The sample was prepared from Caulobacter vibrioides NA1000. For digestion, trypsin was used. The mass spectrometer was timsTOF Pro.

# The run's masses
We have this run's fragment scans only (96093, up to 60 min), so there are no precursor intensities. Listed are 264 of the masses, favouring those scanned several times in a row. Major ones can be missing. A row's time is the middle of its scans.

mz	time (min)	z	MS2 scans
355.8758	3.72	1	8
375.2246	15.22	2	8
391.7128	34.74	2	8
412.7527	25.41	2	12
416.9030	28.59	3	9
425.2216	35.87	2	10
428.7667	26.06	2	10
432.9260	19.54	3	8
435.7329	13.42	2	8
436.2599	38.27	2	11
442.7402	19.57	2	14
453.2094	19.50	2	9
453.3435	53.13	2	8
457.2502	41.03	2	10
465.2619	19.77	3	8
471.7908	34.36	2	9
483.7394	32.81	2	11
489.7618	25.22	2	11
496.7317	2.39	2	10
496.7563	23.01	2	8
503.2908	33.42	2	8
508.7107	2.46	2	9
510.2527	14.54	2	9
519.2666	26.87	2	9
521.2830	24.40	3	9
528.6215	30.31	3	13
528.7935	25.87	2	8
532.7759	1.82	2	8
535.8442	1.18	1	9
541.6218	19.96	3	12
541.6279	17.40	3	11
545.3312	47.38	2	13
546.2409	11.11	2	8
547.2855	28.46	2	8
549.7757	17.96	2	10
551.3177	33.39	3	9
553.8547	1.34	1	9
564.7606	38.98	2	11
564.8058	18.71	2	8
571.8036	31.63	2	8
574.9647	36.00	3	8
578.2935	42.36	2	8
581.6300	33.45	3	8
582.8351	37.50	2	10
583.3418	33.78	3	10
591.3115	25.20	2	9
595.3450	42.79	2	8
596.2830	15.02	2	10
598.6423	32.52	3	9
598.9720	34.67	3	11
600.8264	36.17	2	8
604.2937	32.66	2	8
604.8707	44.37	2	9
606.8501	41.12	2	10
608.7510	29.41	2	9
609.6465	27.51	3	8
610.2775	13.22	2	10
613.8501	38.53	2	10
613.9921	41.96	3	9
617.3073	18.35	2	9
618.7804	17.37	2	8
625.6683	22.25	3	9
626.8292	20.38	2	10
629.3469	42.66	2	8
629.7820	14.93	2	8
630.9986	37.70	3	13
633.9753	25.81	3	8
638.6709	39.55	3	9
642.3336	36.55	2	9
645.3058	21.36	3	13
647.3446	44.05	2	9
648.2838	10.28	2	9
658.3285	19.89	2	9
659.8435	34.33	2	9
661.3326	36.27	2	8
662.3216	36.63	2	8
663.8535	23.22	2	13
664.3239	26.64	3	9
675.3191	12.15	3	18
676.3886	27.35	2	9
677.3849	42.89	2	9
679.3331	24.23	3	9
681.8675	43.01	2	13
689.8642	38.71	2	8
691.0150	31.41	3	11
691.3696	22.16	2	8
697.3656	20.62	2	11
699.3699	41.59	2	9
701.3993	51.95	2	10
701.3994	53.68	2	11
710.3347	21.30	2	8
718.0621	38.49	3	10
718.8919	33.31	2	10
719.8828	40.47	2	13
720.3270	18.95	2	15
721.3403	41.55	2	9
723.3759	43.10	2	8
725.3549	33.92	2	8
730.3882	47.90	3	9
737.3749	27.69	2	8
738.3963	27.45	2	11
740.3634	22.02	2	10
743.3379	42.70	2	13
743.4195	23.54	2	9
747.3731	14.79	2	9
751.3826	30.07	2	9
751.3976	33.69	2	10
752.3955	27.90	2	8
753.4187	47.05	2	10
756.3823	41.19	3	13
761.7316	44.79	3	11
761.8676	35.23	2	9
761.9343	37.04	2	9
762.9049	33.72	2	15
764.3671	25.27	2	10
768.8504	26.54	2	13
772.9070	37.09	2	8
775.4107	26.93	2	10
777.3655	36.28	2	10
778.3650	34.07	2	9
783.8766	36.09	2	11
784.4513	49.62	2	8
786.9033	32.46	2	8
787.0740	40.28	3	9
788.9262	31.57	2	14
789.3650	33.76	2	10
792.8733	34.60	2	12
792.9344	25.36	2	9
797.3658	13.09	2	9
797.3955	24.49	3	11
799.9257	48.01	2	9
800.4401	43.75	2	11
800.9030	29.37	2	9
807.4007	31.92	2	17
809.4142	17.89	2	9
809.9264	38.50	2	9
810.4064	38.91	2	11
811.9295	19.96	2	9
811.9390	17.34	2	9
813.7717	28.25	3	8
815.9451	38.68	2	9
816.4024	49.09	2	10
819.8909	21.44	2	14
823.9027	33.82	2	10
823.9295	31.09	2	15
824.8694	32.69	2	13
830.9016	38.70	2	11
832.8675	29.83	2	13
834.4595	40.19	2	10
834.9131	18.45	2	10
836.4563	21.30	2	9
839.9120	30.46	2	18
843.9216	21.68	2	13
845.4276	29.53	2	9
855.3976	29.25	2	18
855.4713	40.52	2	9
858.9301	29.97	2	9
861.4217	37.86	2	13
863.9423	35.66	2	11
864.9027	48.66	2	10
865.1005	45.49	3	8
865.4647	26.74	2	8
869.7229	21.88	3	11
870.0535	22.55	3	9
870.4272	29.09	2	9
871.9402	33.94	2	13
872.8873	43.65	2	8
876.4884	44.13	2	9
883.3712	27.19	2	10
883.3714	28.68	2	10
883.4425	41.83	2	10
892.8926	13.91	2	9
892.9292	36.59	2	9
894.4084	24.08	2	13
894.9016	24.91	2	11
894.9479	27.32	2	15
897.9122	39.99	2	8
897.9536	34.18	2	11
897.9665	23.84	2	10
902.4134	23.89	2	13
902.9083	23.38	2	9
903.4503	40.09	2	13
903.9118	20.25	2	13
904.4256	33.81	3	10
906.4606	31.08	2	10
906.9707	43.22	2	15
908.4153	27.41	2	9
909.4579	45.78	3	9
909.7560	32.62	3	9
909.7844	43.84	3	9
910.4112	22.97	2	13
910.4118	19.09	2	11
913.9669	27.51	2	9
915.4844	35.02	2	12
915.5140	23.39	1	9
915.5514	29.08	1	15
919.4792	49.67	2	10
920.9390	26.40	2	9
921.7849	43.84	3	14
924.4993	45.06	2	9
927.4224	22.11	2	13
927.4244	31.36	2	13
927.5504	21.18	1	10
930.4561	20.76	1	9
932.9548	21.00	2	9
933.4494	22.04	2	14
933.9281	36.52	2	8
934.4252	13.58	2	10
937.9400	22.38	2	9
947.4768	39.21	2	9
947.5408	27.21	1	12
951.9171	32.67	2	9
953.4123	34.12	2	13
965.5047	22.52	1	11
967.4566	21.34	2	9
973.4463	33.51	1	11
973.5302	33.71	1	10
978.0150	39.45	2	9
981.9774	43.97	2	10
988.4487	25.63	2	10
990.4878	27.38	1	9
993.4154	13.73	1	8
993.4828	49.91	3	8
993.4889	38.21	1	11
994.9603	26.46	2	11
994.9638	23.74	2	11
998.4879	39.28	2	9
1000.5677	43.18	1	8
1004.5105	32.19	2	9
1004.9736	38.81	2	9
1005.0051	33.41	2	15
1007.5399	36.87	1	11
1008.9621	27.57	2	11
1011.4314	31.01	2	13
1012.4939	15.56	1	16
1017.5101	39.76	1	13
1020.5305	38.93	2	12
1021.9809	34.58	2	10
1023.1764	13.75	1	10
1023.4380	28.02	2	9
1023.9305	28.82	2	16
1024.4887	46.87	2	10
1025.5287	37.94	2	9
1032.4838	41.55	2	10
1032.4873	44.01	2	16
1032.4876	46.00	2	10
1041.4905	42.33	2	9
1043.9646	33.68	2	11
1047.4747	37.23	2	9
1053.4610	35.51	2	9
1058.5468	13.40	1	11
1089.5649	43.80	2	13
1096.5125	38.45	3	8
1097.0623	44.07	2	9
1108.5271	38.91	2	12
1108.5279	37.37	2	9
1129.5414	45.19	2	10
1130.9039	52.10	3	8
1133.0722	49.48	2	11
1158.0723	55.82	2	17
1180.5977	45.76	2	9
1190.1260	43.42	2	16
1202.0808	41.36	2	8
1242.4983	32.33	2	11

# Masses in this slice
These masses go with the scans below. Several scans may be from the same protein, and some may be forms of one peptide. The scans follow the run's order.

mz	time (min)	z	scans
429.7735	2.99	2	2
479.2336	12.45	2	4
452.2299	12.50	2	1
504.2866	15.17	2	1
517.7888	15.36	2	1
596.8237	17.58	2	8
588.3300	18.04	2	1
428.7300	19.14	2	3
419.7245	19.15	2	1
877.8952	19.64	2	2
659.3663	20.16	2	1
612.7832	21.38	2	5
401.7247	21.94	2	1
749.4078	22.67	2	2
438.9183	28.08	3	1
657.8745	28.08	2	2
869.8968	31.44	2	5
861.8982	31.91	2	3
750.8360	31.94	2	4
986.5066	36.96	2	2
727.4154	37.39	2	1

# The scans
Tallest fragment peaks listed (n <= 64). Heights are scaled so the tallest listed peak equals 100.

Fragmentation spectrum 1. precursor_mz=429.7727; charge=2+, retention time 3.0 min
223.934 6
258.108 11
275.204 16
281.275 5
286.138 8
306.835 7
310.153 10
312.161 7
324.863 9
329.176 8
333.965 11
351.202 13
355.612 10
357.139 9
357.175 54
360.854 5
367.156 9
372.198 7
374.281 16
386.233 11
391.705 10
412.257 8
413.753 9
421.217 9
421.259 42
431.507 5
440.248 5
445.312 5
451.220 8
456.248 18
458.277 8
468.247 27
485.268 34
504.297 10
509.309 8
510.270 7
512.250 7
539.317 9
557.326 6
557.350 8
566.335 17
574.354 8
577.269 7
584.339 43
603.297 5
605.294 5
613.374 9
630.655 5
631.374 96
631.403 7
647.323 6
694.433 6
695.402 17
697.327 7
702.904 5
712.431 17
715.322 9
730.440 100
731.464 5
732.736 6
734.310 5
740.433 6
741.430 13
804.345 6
Sequence: KVGEAVKK, confident, 99%
Protein: Dihydrolipoyllysine-residue succinyltransferase component of 2-oxoglutarate dehydrogenase complex (sucB, A0A0H3C529)
Peak annotations:
int(GEA) 258.108
y2 275.204
int(VGE) 286.138
int(VGEA) 357.175
y3 374.281
precursor-NH3++ 421.259
y4 445.312
b5-NH3 468.247
b5 485.268
y5-NH3 557.326
b6-H2O 566.335
y5 574.354
b6 584.339
y6-H2O 613.374
y6 631.374
b7-H2O 694.433
b7-NH3 695.402
b7 712.431
y7 730.440

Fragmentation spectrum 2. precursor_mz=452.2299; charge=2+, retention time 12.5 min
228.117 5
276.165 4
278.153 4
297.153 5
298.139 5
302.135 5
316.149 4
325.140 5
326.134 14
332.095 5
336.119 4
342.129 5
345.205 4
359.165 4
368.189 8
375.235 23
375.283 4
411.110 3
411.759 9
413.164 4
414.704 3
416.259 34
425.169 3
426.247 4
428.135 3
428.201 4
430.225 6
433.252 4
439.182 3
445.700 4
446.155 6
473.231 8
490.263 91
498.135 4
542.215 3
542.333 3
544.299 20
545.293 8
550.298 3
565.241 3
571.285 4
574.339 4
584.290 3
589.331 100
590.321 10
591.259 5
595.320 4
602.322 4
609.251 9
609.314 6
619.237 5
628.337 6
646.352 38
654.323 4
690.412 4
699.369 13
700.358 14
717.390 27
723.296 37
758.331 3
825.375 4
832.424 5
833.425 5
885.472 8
Sequence: ADQVDVTR, confident, 99%
Protein: 11-cis retinol dehydrogenase (CCNA_02954, A0A0H3CB30)
Peak annotations:
y2 276.165
int(DVT-H2O) 298.139
int(DVT) 316.149
y3 375.235
y4-NH3 473.231
y4 490.263
y5 589.331
y6-NH3 700.358
y6 717.390
y7 832.424

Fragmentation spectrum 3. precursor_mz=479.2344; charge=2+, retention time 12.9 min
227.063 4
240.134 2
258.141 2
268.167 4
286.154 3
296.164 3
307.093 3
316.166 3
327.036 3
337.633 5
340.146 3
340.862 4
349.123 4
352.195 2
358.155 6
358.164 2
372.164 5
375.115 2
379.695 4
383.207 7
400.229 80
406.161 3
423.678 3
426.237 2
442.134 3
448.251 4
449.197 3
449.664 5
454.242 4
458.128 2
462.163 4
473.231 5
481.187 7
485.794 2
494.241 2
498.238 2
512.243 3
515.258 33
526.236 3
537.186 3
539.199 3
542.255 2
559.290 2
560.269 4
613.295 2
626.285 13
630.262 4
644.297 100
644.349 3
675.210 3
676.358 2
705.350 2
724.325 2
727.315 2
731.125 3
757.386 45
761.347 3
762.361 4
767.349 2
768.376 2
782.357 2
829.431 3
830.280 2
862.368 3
Sequence: EAIEDPQR, tentative, 50%; else EALEDPQR, tentative, 50%
I/L variants: identical fragment masses.
Protein: Dihydrolipoyllysine-residue succinyltransferase component of 2-oxoglutarate dehydrogenase complex (sucB, A0A0H3C529)
Peak annotations under the best match:
y2-NH3 286.154
b3-H2O 296.164
int(IED) 358.164
y3-NH3 383.207
y3 400.229
y4-NH3 498.238
y4 515.258
y5-H2O 626.285
y5 644.297
y6 757.386

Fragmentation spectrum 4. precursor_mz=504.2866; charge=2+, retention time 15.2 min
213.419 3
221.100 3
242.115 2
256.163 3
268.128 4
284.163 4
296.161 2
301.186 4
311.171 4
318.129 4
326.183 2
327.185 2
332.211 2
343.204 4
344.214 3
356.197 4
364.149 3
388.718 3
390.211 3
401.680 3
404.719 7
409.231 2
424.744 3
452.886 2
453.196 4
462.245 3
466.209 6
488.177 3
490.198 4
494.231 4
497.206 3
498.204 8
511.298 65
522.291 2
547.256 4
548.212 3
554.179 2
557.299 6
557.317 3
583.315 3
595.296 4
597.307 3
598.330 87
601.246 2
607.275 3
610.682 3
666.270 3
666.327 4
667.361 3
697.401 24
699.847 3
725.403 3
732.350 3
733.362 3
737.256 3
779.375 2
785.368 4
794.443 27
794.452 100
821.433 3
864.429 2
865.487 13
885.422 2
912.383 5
Sequence: AAAPVSPAPAR, confident, 99%
Protein: Dihydrolipoyllysine-residue succinyltransferase component of 2-oxoglutarate dehydrogenase complex (sucB, A0A0H3C529)
Peak annotations:
b4 311.171
y3-NH3 326.183
y5 511.298
y6 598.330
y7 697.401
y8 794.452
y9 865.487

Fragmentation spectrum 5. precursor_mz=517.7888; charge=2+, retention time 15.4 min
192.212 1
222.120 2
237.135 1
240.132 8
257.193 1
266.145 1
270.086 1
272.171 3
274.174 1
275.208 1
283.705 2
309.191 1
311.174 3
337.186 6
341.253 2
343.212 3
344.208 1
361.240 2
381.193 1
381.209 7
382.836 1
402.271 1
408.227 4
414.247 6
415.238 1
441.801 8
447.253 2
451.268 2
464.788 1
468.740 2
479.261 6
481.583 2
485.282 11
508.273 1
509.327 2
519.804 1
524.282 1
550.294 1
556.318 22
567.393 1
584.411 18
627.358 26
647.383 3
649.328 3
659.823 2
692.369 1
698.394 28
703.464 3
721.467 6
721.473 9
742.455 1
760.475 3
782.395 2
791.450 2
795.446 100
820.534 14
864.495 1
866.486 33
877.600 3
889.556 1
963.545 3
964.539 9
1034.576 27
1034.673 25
Sequence: APAPAAAAAAPR, confident, 99%
Protein: Dihydrolipoyllysine-residue succinyltransferase component of 2-oxoglutarate dehydrogenase complex (sucB, A0A0H3C529)
Peak annotations:
b3-H2O 222.120
b3 240.132
y2 272.171
a4 309.191
int(APAA) 311.174
b4 337.186
y3 343.212
b5 408.227
y4 414.247
a6 451.268
b6 479.261
y5 485.282
b7 550.294
y6 556.318
y7 627.358
b9 692.369
y8 698.394
y9 795.446
y10 866.486
y11 963.545
precursor 1034.576

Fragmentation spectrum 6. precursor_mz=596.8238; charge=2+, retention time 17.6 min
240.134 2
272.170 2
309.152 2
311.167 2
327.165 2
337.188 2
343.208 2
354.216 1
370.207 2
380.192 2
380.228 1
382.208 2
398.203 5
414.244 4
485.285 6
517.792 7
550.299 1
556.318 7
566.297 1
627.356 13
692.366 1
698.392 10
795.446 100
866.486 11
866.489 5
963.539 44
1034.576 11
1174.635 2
Relative to scan 5, this peptide measures about 158.07 Da heavier. Recurring here: that scan's y4, y5, y6, y7, y8, y9, y10 and y11. Moved by the same mass: scan 5's b3 to 398.203 (b5 here), b5 to 566.297 (b7 here).
Sequence: ASAPAPAAAAAAPR, confident, 99%
Protein: Dihydrolipoyllysine-residue succinyltransferase component of 2-oxoglutarate dehydrogenase complex (sucB, A0A0H3C529)
Peak annotations:
int(APA) 240.134
y2 272.170
b4-H2O 309.152
b4 327.165
int(APAP) 337.188
y3 343.208
a5 370.207
b5-H2O 380.192
int(PAAAA) 382.208
b5 398.203
y4 414.244
y5 485.285
y12++ 517.792
y6 556.318
b7 566.297
y7 627.356
y8 698.392
y9 795.446
y10 866.486
y11 963.539
y12 1034.576

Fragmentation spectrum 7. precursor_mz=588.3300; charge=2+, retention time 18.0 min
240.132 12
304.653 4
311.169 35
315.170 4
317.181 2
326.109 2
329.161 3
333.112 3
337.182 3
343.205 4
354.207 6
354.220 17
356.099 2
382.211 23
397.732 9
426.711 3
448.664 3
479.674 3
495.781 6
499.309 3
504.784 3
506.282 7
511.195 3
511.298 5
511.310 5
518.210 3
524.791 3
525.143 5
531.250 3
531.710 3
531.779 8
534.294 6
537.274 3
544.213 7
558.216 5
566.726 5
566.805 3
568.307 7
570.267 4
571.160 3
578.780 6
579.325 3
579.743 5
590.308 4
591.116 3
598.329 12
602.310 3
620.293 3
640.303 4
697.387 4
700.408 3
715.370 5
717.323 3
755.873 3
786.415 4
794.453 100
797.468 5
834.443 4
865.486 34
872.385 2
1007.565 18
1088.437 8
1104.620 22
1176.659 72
Compared with scan 4, this peptide measures about 168.09 Da heavier. Recurring here: that scan's y5, y6, y7, y8 and y9.
Sequence: APAAAPVSPAPAR, confident, 99%
Protein: Dihydrolipoyllysine-residue succinyltransferase component of 2-oxoglutarate dehydrogenase complex (sucB, A0A0H3C529)
Peak annotations:
b3 240.132
b4 311.169
y3 343.205
b5 382.211
y8++ 397.732
y11-NH3++ 495.781
y5 511.298
precursor-H2O++ 579.325
y6 598.329
y7 697.387
y8 794.453
y9 865.486
y11 1007.565
y12 1104.620

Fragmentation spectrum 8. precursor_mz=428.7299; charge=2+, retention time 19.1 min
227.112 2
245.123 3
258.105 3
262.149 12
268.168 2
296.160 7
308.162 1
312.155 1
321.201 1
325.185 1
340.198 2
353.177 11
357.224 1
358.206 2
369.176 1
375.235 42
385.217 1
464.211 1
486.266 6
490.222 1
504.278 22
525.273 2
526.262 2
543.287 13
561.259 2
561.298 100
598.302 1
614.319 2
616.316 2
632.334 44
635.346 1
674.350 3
Sequence: TPPGESLR, fairly confident, 90%
Protein: histidine kinase (CC_0629, Q9AAH1)
Peak annotations:
a3 268.168
b3 296.160
y3-H2O 357.224
y3-NH3 358.206
y3 375.235
b5-H2O 464.211
y4-H2O 486.266
y4 504.278
y5-H2O 543.287
y5 561.298

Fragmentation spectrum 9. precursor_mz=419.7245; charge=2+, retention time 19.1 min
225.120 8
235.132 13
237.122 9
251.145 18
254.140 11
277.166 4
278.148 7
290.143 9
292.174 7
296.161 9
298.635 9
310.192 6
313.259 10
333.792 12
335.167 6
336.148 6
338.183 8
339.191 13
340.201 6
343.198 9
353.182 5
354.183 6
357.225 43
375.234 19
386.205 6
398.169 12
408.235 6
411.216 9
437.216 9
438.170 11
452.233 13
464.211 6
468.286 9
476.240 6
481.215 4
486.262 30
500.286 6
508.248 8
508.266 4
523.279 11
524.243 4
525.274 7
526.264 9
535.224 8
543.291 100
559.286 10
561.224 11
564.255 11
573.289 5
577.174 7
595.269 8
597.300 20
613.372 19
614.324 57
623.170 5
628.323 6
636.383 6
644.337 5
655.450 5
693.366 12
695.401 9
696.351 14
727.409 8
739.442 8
Sequence: unassigned

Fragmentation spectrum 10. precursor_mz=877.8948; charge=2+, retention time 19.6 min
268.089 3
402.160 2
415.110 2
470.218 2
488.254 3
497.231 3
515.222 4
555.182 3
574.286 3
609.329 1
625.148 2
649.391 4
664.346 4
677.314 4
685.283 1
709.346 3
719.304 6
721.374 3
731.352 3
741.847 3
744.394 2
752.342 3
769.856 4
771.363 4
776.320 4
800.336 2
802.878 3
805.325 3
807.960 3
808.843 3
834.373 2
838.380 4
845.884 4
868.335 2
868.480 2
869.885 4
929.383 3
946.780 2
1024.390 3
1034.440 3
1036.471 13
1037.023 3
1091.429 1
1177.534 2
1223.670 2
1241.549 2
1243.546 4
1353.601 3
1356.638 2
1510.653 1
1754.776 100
Sequence: SEGGALGM[Oxidation]GGNSGGLM[Oxidation]TAR, fairly confident, 90%
Protein: Protein-export membrane protein SecG (CCNA_01790, A0A0H3C945)
Peak annotations:
b5 402.160
b6-H2O 497.231
y6 664.346
y14++ 677.314
b8 719.304
y7 721.374
y8-CH4SO 744.394
y17++ 769.856
b9 776.320
y18++ 834.373
b11-H2O 929.383
b12 1034.440
y11 1036.471
b13 1091.429
b15-H2O 1243.546
y14 1353.601
precursor 1754.776

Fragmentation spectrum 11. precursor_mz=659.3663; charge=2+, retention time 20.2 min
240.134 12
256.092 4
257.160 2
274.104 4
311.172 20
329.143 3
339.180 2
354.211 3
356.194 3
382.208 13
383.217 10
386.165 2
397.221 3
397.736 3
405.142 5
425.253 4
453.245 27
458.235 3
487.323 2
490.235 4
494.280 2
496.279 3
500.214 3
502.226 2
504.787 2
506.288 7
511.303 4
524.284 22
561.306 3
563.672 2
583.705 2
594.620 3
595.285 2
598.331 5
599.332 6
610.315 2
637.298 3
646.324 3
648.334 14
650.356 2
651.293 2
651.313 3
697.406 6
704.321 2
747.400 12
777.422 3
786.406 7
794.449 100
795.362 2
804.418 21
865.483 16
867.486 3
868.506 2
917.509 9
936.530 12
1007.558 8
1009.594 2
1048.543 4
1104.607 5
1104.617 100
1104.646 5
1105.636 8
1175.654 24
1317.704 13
Against scan 7, the neutral mass is about 142.07 Da heavier. The peaks in common include scan 7's y5, y6, y8, y8++, y9, y11 and y12. Shifted by that mass: that scan's b3 to 382.208 (b5 here), b4 to 453.245 (b6 here), b5 to 524.284 (b7 here).
Sequence: AAAPAAAPVSPAPAR, confident, 99%
Protein: Dihydrolipoyllysine-residue succinyltransferase component of 2-oxoglutarate dehydrogenase complex (sucB, A0A0H3C529)
Peak annotations:
int(AAP) 240.134
b4 311.172
a5 354.211
b5 382.208
y4-NH3 397.221
y8++ 397.736
a6 425.253
b6 453.245
y5-NH3 494.280
y5 511.303
b7 524.284
y6 598.331
precursor-H2O++ 650.356
y7 697.406
y8-NH3 777.422
y8 794.449
y9 865.483
y10 936.530
y11 1007.558
y12 1104.617
y13 1175.654

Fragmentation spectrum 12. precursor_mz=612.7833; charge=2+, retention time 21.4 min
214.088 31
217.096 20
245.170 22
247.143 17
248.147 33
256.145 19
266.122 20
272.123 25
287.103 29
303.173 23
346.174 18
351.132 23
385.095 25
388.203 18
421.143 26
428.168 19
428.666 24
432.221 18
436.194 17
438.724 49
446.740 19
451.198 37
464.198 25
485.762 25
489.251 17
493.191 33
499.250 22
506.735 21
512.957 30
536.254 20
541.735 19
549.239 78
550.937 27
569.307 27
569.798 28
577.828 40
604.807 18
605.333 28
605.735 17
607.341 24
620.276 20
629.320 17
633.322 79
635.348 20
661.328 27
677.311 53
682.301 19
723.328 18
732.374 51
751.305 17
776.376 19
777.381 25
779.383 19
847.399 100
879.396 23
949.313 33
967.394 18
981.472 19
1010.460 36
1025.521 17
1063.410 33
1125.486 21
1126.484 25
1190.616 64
Sequence: VDYDASC[Carbamidomethyl]AVPK, fairly confident, 90%
Protein: Lysozyme (spmX, A0A0H3C9Y4)
Peak annotations:
b4 493.191
y6 661.328
y7 732.374
y8 847.399
y9 1010.460
y10 1125.486
y10 13C 1126.484

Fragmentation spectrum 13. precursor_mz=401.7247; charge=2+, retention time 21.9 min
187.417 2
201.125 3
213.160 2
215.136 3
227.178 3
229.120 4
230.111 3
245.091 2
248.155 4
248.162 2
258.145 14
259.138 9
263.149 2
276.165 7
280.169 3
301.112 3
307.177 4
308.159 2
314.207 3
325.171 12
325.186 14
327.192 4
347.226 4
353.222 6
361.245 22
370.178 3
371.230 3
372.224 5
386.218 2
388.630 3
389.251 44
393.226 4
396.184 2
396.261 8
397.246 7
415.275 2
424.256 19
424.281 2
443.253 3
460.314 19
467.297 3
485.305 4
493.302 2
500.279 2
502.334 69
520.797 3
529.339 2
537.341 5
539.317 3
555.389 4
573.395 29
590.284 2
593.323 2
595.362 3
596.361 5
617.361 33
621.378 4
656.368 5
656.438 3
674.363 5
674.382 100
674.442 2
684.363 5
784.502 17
Sequence: GAGDLLTR, confident, 99%
Protein: Protein-export membrane protein SecG (CCNA_01790, A0A0H3C945)
Peak annotations:
int(DL) 229.120
y2-NH3 259.138
y2 276.165
b4 301.112
y3-NH3 372.224
y3 389.251
b5-H2O 396.184
y4-NH3 485.305
y4 502.334
y5 617.361
y6-H2O 656.368
y6 674.382
Looks chimeric with: QTLVLTK, charge 2, m/z 401.76; its peaks: b2 230.111, y2 248.162, y3 361.245, y4 460.314, y5 573.395, y6 674.442

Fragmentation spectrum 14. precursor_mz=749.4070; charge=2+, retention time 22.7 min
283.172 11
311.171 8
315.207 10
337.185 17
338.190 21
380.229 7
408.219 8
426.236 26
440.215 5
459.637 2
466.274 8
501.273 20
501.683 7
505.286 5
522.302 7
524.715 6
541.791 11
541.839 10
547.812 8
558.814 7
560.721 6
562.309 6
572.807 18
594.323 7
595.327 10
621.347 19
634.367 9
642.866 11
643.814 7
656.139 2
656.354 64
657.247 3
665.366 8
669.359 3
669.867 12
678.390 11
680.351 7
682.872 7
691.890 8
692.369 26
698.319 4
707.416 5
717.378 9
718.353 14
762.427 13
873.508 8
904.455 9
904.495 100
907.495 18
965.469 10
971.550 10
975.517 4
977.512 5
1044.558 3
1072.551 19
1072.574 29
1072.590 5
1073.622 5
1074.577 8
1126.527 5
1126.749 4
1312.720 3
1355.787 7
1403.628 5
Sequence: AEAPKPAPAAPAPAAAP, tentative, 50%
Protein: Dihydrolipoyllysine-residue succinyltransferase component of 2-oxoglutarate dehydrogenase complex (sucB, A0A0H3C529), if the peptide is right
Peak annotations:
y4-H2O 311.171
int(PAPA) 337.185
b9-H2O++ 408.219
y5 426.236
b11++ 501.273
b6 594.323
b15++ 656.354
b7 665.366
b16-H2O++ 682.872
b8 762.427
b10 904.495
b12 1072.574

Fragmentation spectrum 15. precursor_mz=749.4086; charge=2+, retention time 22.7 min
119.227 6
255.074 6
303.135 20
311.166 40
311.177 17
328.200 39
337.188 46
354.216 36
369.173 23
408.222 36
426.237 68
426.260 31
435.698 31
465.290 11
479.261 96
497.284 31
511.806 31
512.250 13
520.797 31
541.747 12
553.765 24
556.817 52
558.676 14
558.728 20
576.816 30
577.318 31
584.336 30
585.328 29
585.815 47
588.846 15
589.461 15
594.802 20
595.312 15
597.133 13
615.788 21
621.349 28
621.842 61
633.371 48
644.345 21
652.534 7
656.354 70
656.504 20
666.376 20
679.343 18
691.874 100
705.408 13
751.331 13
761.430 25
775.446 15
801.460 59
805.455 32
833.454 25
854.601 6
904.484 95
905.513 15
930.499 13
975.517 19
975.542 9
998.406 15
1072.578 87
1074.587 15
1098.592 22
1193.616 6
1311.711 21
Sequence: AEAPKPAPAAPAPAAAP, leaning, 65%
Protein: Dihydrolipoyllysine-residue succinyltransferase component of 2-oxoglutarate dehydrogenase complex (sucB, A0A0H3C529), if the peptide is right
Peak annotations:
int(PAPA) 337.188
b4 369.173
b9-H2O++ 408.222
y5 426.237
b5-H2O 479.261
y13-NH3++ 556.817
b13-NH3++ 576.816
b13-NH3++ 13C 577.318
b13++ 585.328
b15++ 656.354
b16++ 691.874
a9 805.455
b9 833.454
b10 904.484
b12 1072.578
b15 1311.711

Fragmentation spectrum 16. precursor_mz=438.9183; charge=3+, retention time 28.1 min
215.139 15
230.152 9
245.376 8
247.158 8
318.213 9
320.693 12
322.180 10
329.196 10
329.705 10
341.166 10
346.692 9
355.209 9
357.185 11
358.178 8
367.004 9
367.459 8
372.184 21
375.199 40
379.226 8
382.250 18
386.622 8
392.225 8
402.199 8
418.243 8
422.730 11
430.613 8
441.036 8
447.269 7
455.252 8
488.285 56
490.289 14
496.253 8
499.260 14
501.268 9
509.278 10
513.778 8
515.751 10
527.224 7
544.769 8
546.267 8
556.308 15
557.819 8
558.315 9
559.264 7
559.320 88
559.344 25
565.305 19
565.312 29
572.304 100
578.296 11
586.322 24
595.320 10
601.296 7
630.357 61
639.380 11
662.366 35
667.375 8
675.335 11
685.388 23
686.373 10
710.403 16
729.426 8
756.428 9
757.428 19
Sequence: VTKGDALAALEAR, confident, 99%
Protein: Dihydrolipoyllysine-residue succinyltransferase component of 2-oxoglutarate dehydrogenase complex (sucB, A0A0H3C529)
Peak annotations:
int(TK) 230.152
y3-H2O 357.185
y3 375.199
int(TKGD) 402.199
y4 488.285
b5 501.268
y11++ 557.819
y5 559.320
b6 572.304
y6 630.357
b7-H2O 667.375
b7 685.388
b8 756.428

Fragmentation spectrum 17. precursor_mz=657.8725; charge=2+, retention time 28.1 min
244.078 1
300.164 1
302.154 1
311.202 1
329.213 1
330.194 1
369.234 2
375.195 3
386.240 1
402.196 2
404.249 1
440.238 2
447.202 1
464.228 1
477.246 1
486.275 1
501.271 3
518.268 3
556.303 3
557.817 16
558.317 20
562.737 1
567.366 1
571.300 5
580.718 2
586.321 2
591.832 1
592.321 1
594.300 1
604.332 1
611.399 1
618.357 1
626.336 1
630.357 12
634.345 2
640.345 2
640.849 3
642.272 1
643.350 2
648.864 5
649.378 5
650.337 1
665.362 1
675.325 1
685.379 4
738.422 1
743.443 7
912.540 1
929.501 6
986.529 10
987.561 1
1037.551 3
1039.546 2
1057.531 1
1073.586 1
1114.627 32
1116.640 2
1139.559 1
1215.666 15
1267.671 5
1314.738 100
Same neutral mass as scan 16, in a different charge state and at about the same time. Shared peaks include that scan's b5, b7, y3, y6 and y11++.
Sequence: VTKGDALAALEAR, confident, 99%
Protein: Dihydrolipoyllysine-residue succinyltransferase component of 2-oxoglutarate dehydrogenase complex (sucB, A0A0H3C529)
Peak annotations:
b3-H2O 311.202
b3 329.213
y3 375.195
b4 386.240
int(TKGD) 402.196
b5 501.271
y11++ 557.817
y11++ 13C 558.317
y6 630.357
precursor-H2O++ 648.864
b7 685.379
b8-H2O 738.422
y7 743.443
y9 929.501
y10 986.529
y11 1114.627
y12 1215.666
precursor 1314.738

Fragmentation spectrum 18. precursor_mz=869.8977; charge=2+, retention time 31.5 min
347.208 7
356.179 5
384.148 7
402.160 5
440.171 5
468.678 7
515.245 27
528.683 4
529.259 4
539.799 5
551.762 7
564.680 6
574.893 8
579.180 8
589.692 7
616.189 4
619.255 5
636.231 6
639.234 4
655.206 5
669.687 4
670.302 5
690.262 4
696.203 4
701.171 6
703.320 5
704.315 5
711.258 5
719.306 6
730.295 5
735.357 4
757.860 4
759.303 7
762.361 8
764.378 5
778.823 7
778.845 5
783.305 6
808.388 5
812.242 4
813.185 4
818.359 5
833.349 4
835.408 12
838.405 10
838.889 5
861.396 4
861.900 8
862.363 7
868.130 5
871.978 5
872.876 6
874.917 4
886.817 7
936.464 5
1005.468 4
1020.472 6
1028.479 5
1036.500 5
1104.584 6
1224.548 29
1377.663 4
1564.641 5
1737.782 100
Sequence: SEGGALGM[Oxidation]GGNSGGLMTAR, tentative, 45%; else SEGGALGMGGNSGGLM[Oxidation]TAR, tentative, 45%
The site of the modification is ambiguous.
Protein: Protein-export membrane protein SecG (CCNA_01790, A0A0H3C945)
Peak annotations under the best match:
y3 347.208
b5-H2O 384.148
b5 402.160
b6 515.245
b8 719.306
b10 833.349
precursor-NH3++ 861.396
precursor-NH3++ 13C 861.900
y11 1020.472
y13 1224.548

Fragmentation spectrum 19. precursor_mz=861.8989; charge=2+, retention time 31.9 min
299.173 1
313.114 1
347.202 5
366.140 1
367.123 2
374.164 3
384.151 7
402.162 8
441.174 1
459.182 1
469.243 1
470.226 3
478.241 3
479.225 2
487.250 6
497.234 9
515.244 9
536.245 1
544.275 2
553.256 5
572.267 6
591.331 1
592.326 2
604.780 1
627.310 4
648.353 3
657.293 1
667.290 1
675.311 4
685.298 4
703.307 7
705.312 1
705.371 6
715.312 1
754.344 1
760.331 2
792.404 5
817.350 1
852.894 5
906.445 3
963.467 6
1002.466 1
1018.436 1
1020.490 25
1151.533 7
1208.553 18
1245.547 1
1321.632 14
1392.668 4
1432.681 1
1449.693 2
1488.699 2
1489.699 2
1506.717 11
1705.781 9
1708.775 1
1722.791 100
Sequence: SEGGALGMGGNSGGLMTAR, confident, 99%
Protein: Protein-export membrane protein SecG (CCNA_01790, A0A0H3C945)
Peak annotations:
int(GGAL) 299.173
b4-H2O 313.114
y3 347.202
a5 374.164
b5-H2O 384.151
b5 402.162
y4 478.241
a6 487.250
b6-H2O 497.234
b6 515.244
a7 544.275
b7 572.267
y5 591.331
y13++ 604.780
y6 648.353
a8 675.311
b8-H2O 685.298
b8 703.307
y7 705.371
b9 760.331
y8 792.404
b10 817.350
precursor-H2O++ 852.894
y9 906.445
y10 963.467
y11-H2O 1002.466
b12 1018.436
y11 1020.490
y12 1151.533
y13 1208.553
b15 1245.547
y14 1321.632
y15 1392.668
y16-NH3 1432.681
y16 1449.693
y17-H2O 1488.699
y17-NH3 1489.699
y17 1506.717
precursor 1722.791

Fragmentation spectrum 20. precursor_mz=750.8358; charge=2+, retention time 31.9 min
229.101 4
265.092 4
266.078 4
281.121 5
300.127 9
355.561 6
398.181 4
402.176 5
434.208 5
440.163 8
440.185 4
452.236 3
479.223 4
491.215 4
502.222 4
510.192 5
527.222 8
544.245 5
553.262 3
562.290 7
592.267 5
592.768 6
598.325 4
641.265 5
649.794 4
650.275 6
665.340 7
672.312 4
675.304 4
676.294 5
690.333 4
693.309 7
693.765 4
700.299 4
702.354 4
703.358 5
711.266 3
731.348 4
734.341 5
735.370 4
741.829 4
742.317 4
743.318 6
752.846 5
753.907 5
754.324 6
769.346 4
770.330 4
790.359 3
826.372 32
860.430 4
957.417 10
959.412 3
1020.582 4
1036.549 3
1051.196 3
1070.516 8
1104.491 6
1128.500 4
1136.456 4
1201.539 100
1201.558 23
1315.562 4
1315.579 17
Sequence: NANPFMGPYC[Carbamidomethyl]TTK, confident, 99%
Protein: 11-cis retinol dehydrogenase (CCNA_02954, A0A0H3CB30)
Peak annotations:
b3 300.127
b5-NH3 527.222
b5 544.245
y10-H2O++ 592.267
y10-NH3++ 592.768
y5 672.312
b6 675.304
int(PFMGPY) 693.309
precursor-H2O++ 741.829
precursor-NH3++ 742.317
y6 769.346
y7 826.372
y8 957.417
y9 1104.491
y10 1201.539
y11 1315.579

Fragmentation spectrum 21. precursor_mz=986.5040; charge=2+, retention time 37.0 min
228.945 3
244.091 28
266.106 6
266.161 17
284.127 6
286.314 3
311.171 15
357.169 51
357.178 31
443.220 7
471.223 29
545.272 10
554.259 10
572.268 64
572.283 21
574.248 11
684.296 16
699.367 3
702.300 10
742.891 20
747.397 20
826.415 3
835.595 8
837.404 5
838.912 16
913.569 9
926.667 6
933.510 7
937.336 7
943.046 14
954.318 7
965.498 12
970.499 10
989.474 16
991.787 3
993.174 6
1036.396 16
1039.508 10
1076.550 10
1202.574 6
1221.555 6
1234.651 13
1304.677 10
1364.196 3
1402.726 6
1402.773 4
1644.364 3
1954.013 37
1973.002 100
Sequence: [Carbamidomethyl]-ADINTPALGESVTEATVAR, tentative, 40%
Protein: Dihydrolipoyllysine-residue succinyltransferase component of 2-oxoglutarate dehydrogenase complex (sucB, A0A0H3C529), if the peptide is right
Peak annotations:
b2 244.091
b3 357.178
b4 471.223
b5-H2O 554.259
b5 572.268
y15-NH3++ 742.891
y7 747.397
y9 933.510
b10 1039.508

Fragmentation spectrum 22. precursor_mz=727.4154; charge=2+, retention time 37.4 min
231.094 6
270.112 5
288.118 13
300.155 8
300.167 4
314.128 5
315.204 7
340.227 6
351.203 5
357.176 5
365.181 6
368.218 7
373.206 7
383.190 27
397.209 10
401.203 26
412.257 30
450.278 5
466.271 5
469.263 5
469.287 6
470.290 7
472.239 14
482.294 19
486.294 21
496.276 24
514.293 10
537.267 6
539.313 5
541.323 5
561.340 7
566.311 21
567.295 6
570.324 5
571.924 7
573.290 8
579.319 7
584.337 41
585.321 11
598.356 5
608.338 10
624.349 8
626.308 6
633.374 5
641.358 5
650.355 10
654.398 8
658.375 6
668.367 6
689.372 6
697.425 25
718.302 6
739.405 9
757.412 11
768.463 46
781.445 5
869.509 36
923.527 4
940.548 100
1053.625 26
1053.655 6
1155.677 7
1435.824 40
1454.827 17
Sequence: IGETIATALTAPAPK, confident, 99%
Protein: 11-cis retinol dehydrogenase (CCNA_02954, A0A0H3CB30)
Peak annotations:
int(GET) 288.118
b3 300.155
y3 315.204
a4 373.206
b4-H2O 383.190
b4 401.203
y4 412.257
y5-NH3 466.271
a5 486.294
b5-H2O 496.276
b5 514.293
y6 584.337
b6 585.321
b7-H2O 668.367
y7 697.425
b8-H2O 739.405
b8 757.412
y8 768.463
y9 869.509
y10-NH3 923.527
y10 940.548
y11 1053.625

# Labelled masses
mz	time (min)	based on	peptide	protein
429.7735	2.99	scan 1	KVGEAVKK	sucB
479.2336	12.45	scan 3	EAIEDPQR (I or L uncertain)	sucB
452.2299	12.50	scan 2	ADQVDVTR	11-cis retinol dehydrogenase (A0A0H3CB30)
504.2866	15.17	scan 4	AAAPVSPAPAR	sucB
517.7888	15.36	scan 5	APAPAAAAAAPR	sucB
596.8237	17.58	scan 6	ASAPAPAAAAAAPR	sucB
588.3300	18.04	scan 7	APAAAPVSPAPAR	sucB
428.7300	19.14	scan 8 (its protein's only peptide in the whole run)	TPPGESLR	histidine kinase (Q9AAH1) (rests on one peptide)
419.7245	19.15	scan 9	unknown	-
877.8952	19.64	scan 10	SEGGALGM[Oxidation]GGNSGGLM[Oxidation]TAR	Protein-export membrane protein SecG (A0A0H3C945)
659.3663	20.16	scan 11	AAAPAAAPVSPAPAR	sucB
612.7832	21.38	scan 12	VDYDASC[Carbamidomethyl]AVPK	spmX
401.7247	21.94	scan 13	GAGDLLTR	Protein-export membrane protein SecG (A0A0H3C945)
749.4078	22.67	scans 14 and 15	AEAPKPAPAAPAPAAAP (uncertain)	sucB, if the peptide is right
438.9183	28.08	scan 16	VTKGDALAALEAR	sucB
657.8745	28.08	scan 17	VTKGDALAALEAR	sucB
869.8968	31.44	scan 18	SEGGALGM[Oxidation]GGNSGGLMTAR (site uncertain)	Protein-export membrane protein SecG (A0A0H3C945)
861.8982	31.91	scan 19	SEGGALGMGGNSGGLMTAR	Protein-export membrane protein SecG (A0A0H3C945)
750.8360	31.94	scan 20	NANPFMGPYC[Carbamidomethyl]TTK	11-cis retinol dehydrogenase (A0A0H3CB30)
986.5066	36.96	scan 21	[Carbamidomethyl]-ADINTPALGESVTEATVAR (only a guess)	sucB, if the peptide is right
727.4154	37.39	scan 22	IGETIATALTAPAPK	11-cis retinol dehydrogenase (A0A0H3CB30)

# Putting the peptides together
- Scans 1, 3, 4, 5, 6, 7, 11, 16 and 17: 8 peptides of Dihydrolipoyllysine-residue succinyltransferase component of 2-oxoglutarate dehydrogenase complex (sucB, A0A0H3C529). These scans cover residues 24-31, 106-120, 141-167 and 390-397 of its 402 residues. Scans 14, 15 and 21 may belong here too.
- Scans 2, 20 and 22: 3 peptides of 11-cis retinol dehydrogenase (CCNA_02954, A0A0H3CB30). These scans cover residues 149-161, 198-205 and 235-249 of its 283 residues.
- Scans 10, 13, 18 and 19: 2 peptides of Protein-export membrane protein SecG (CCNA_01790, A0A0H3C945). These scans cover residues 26-52 of its 155 residues.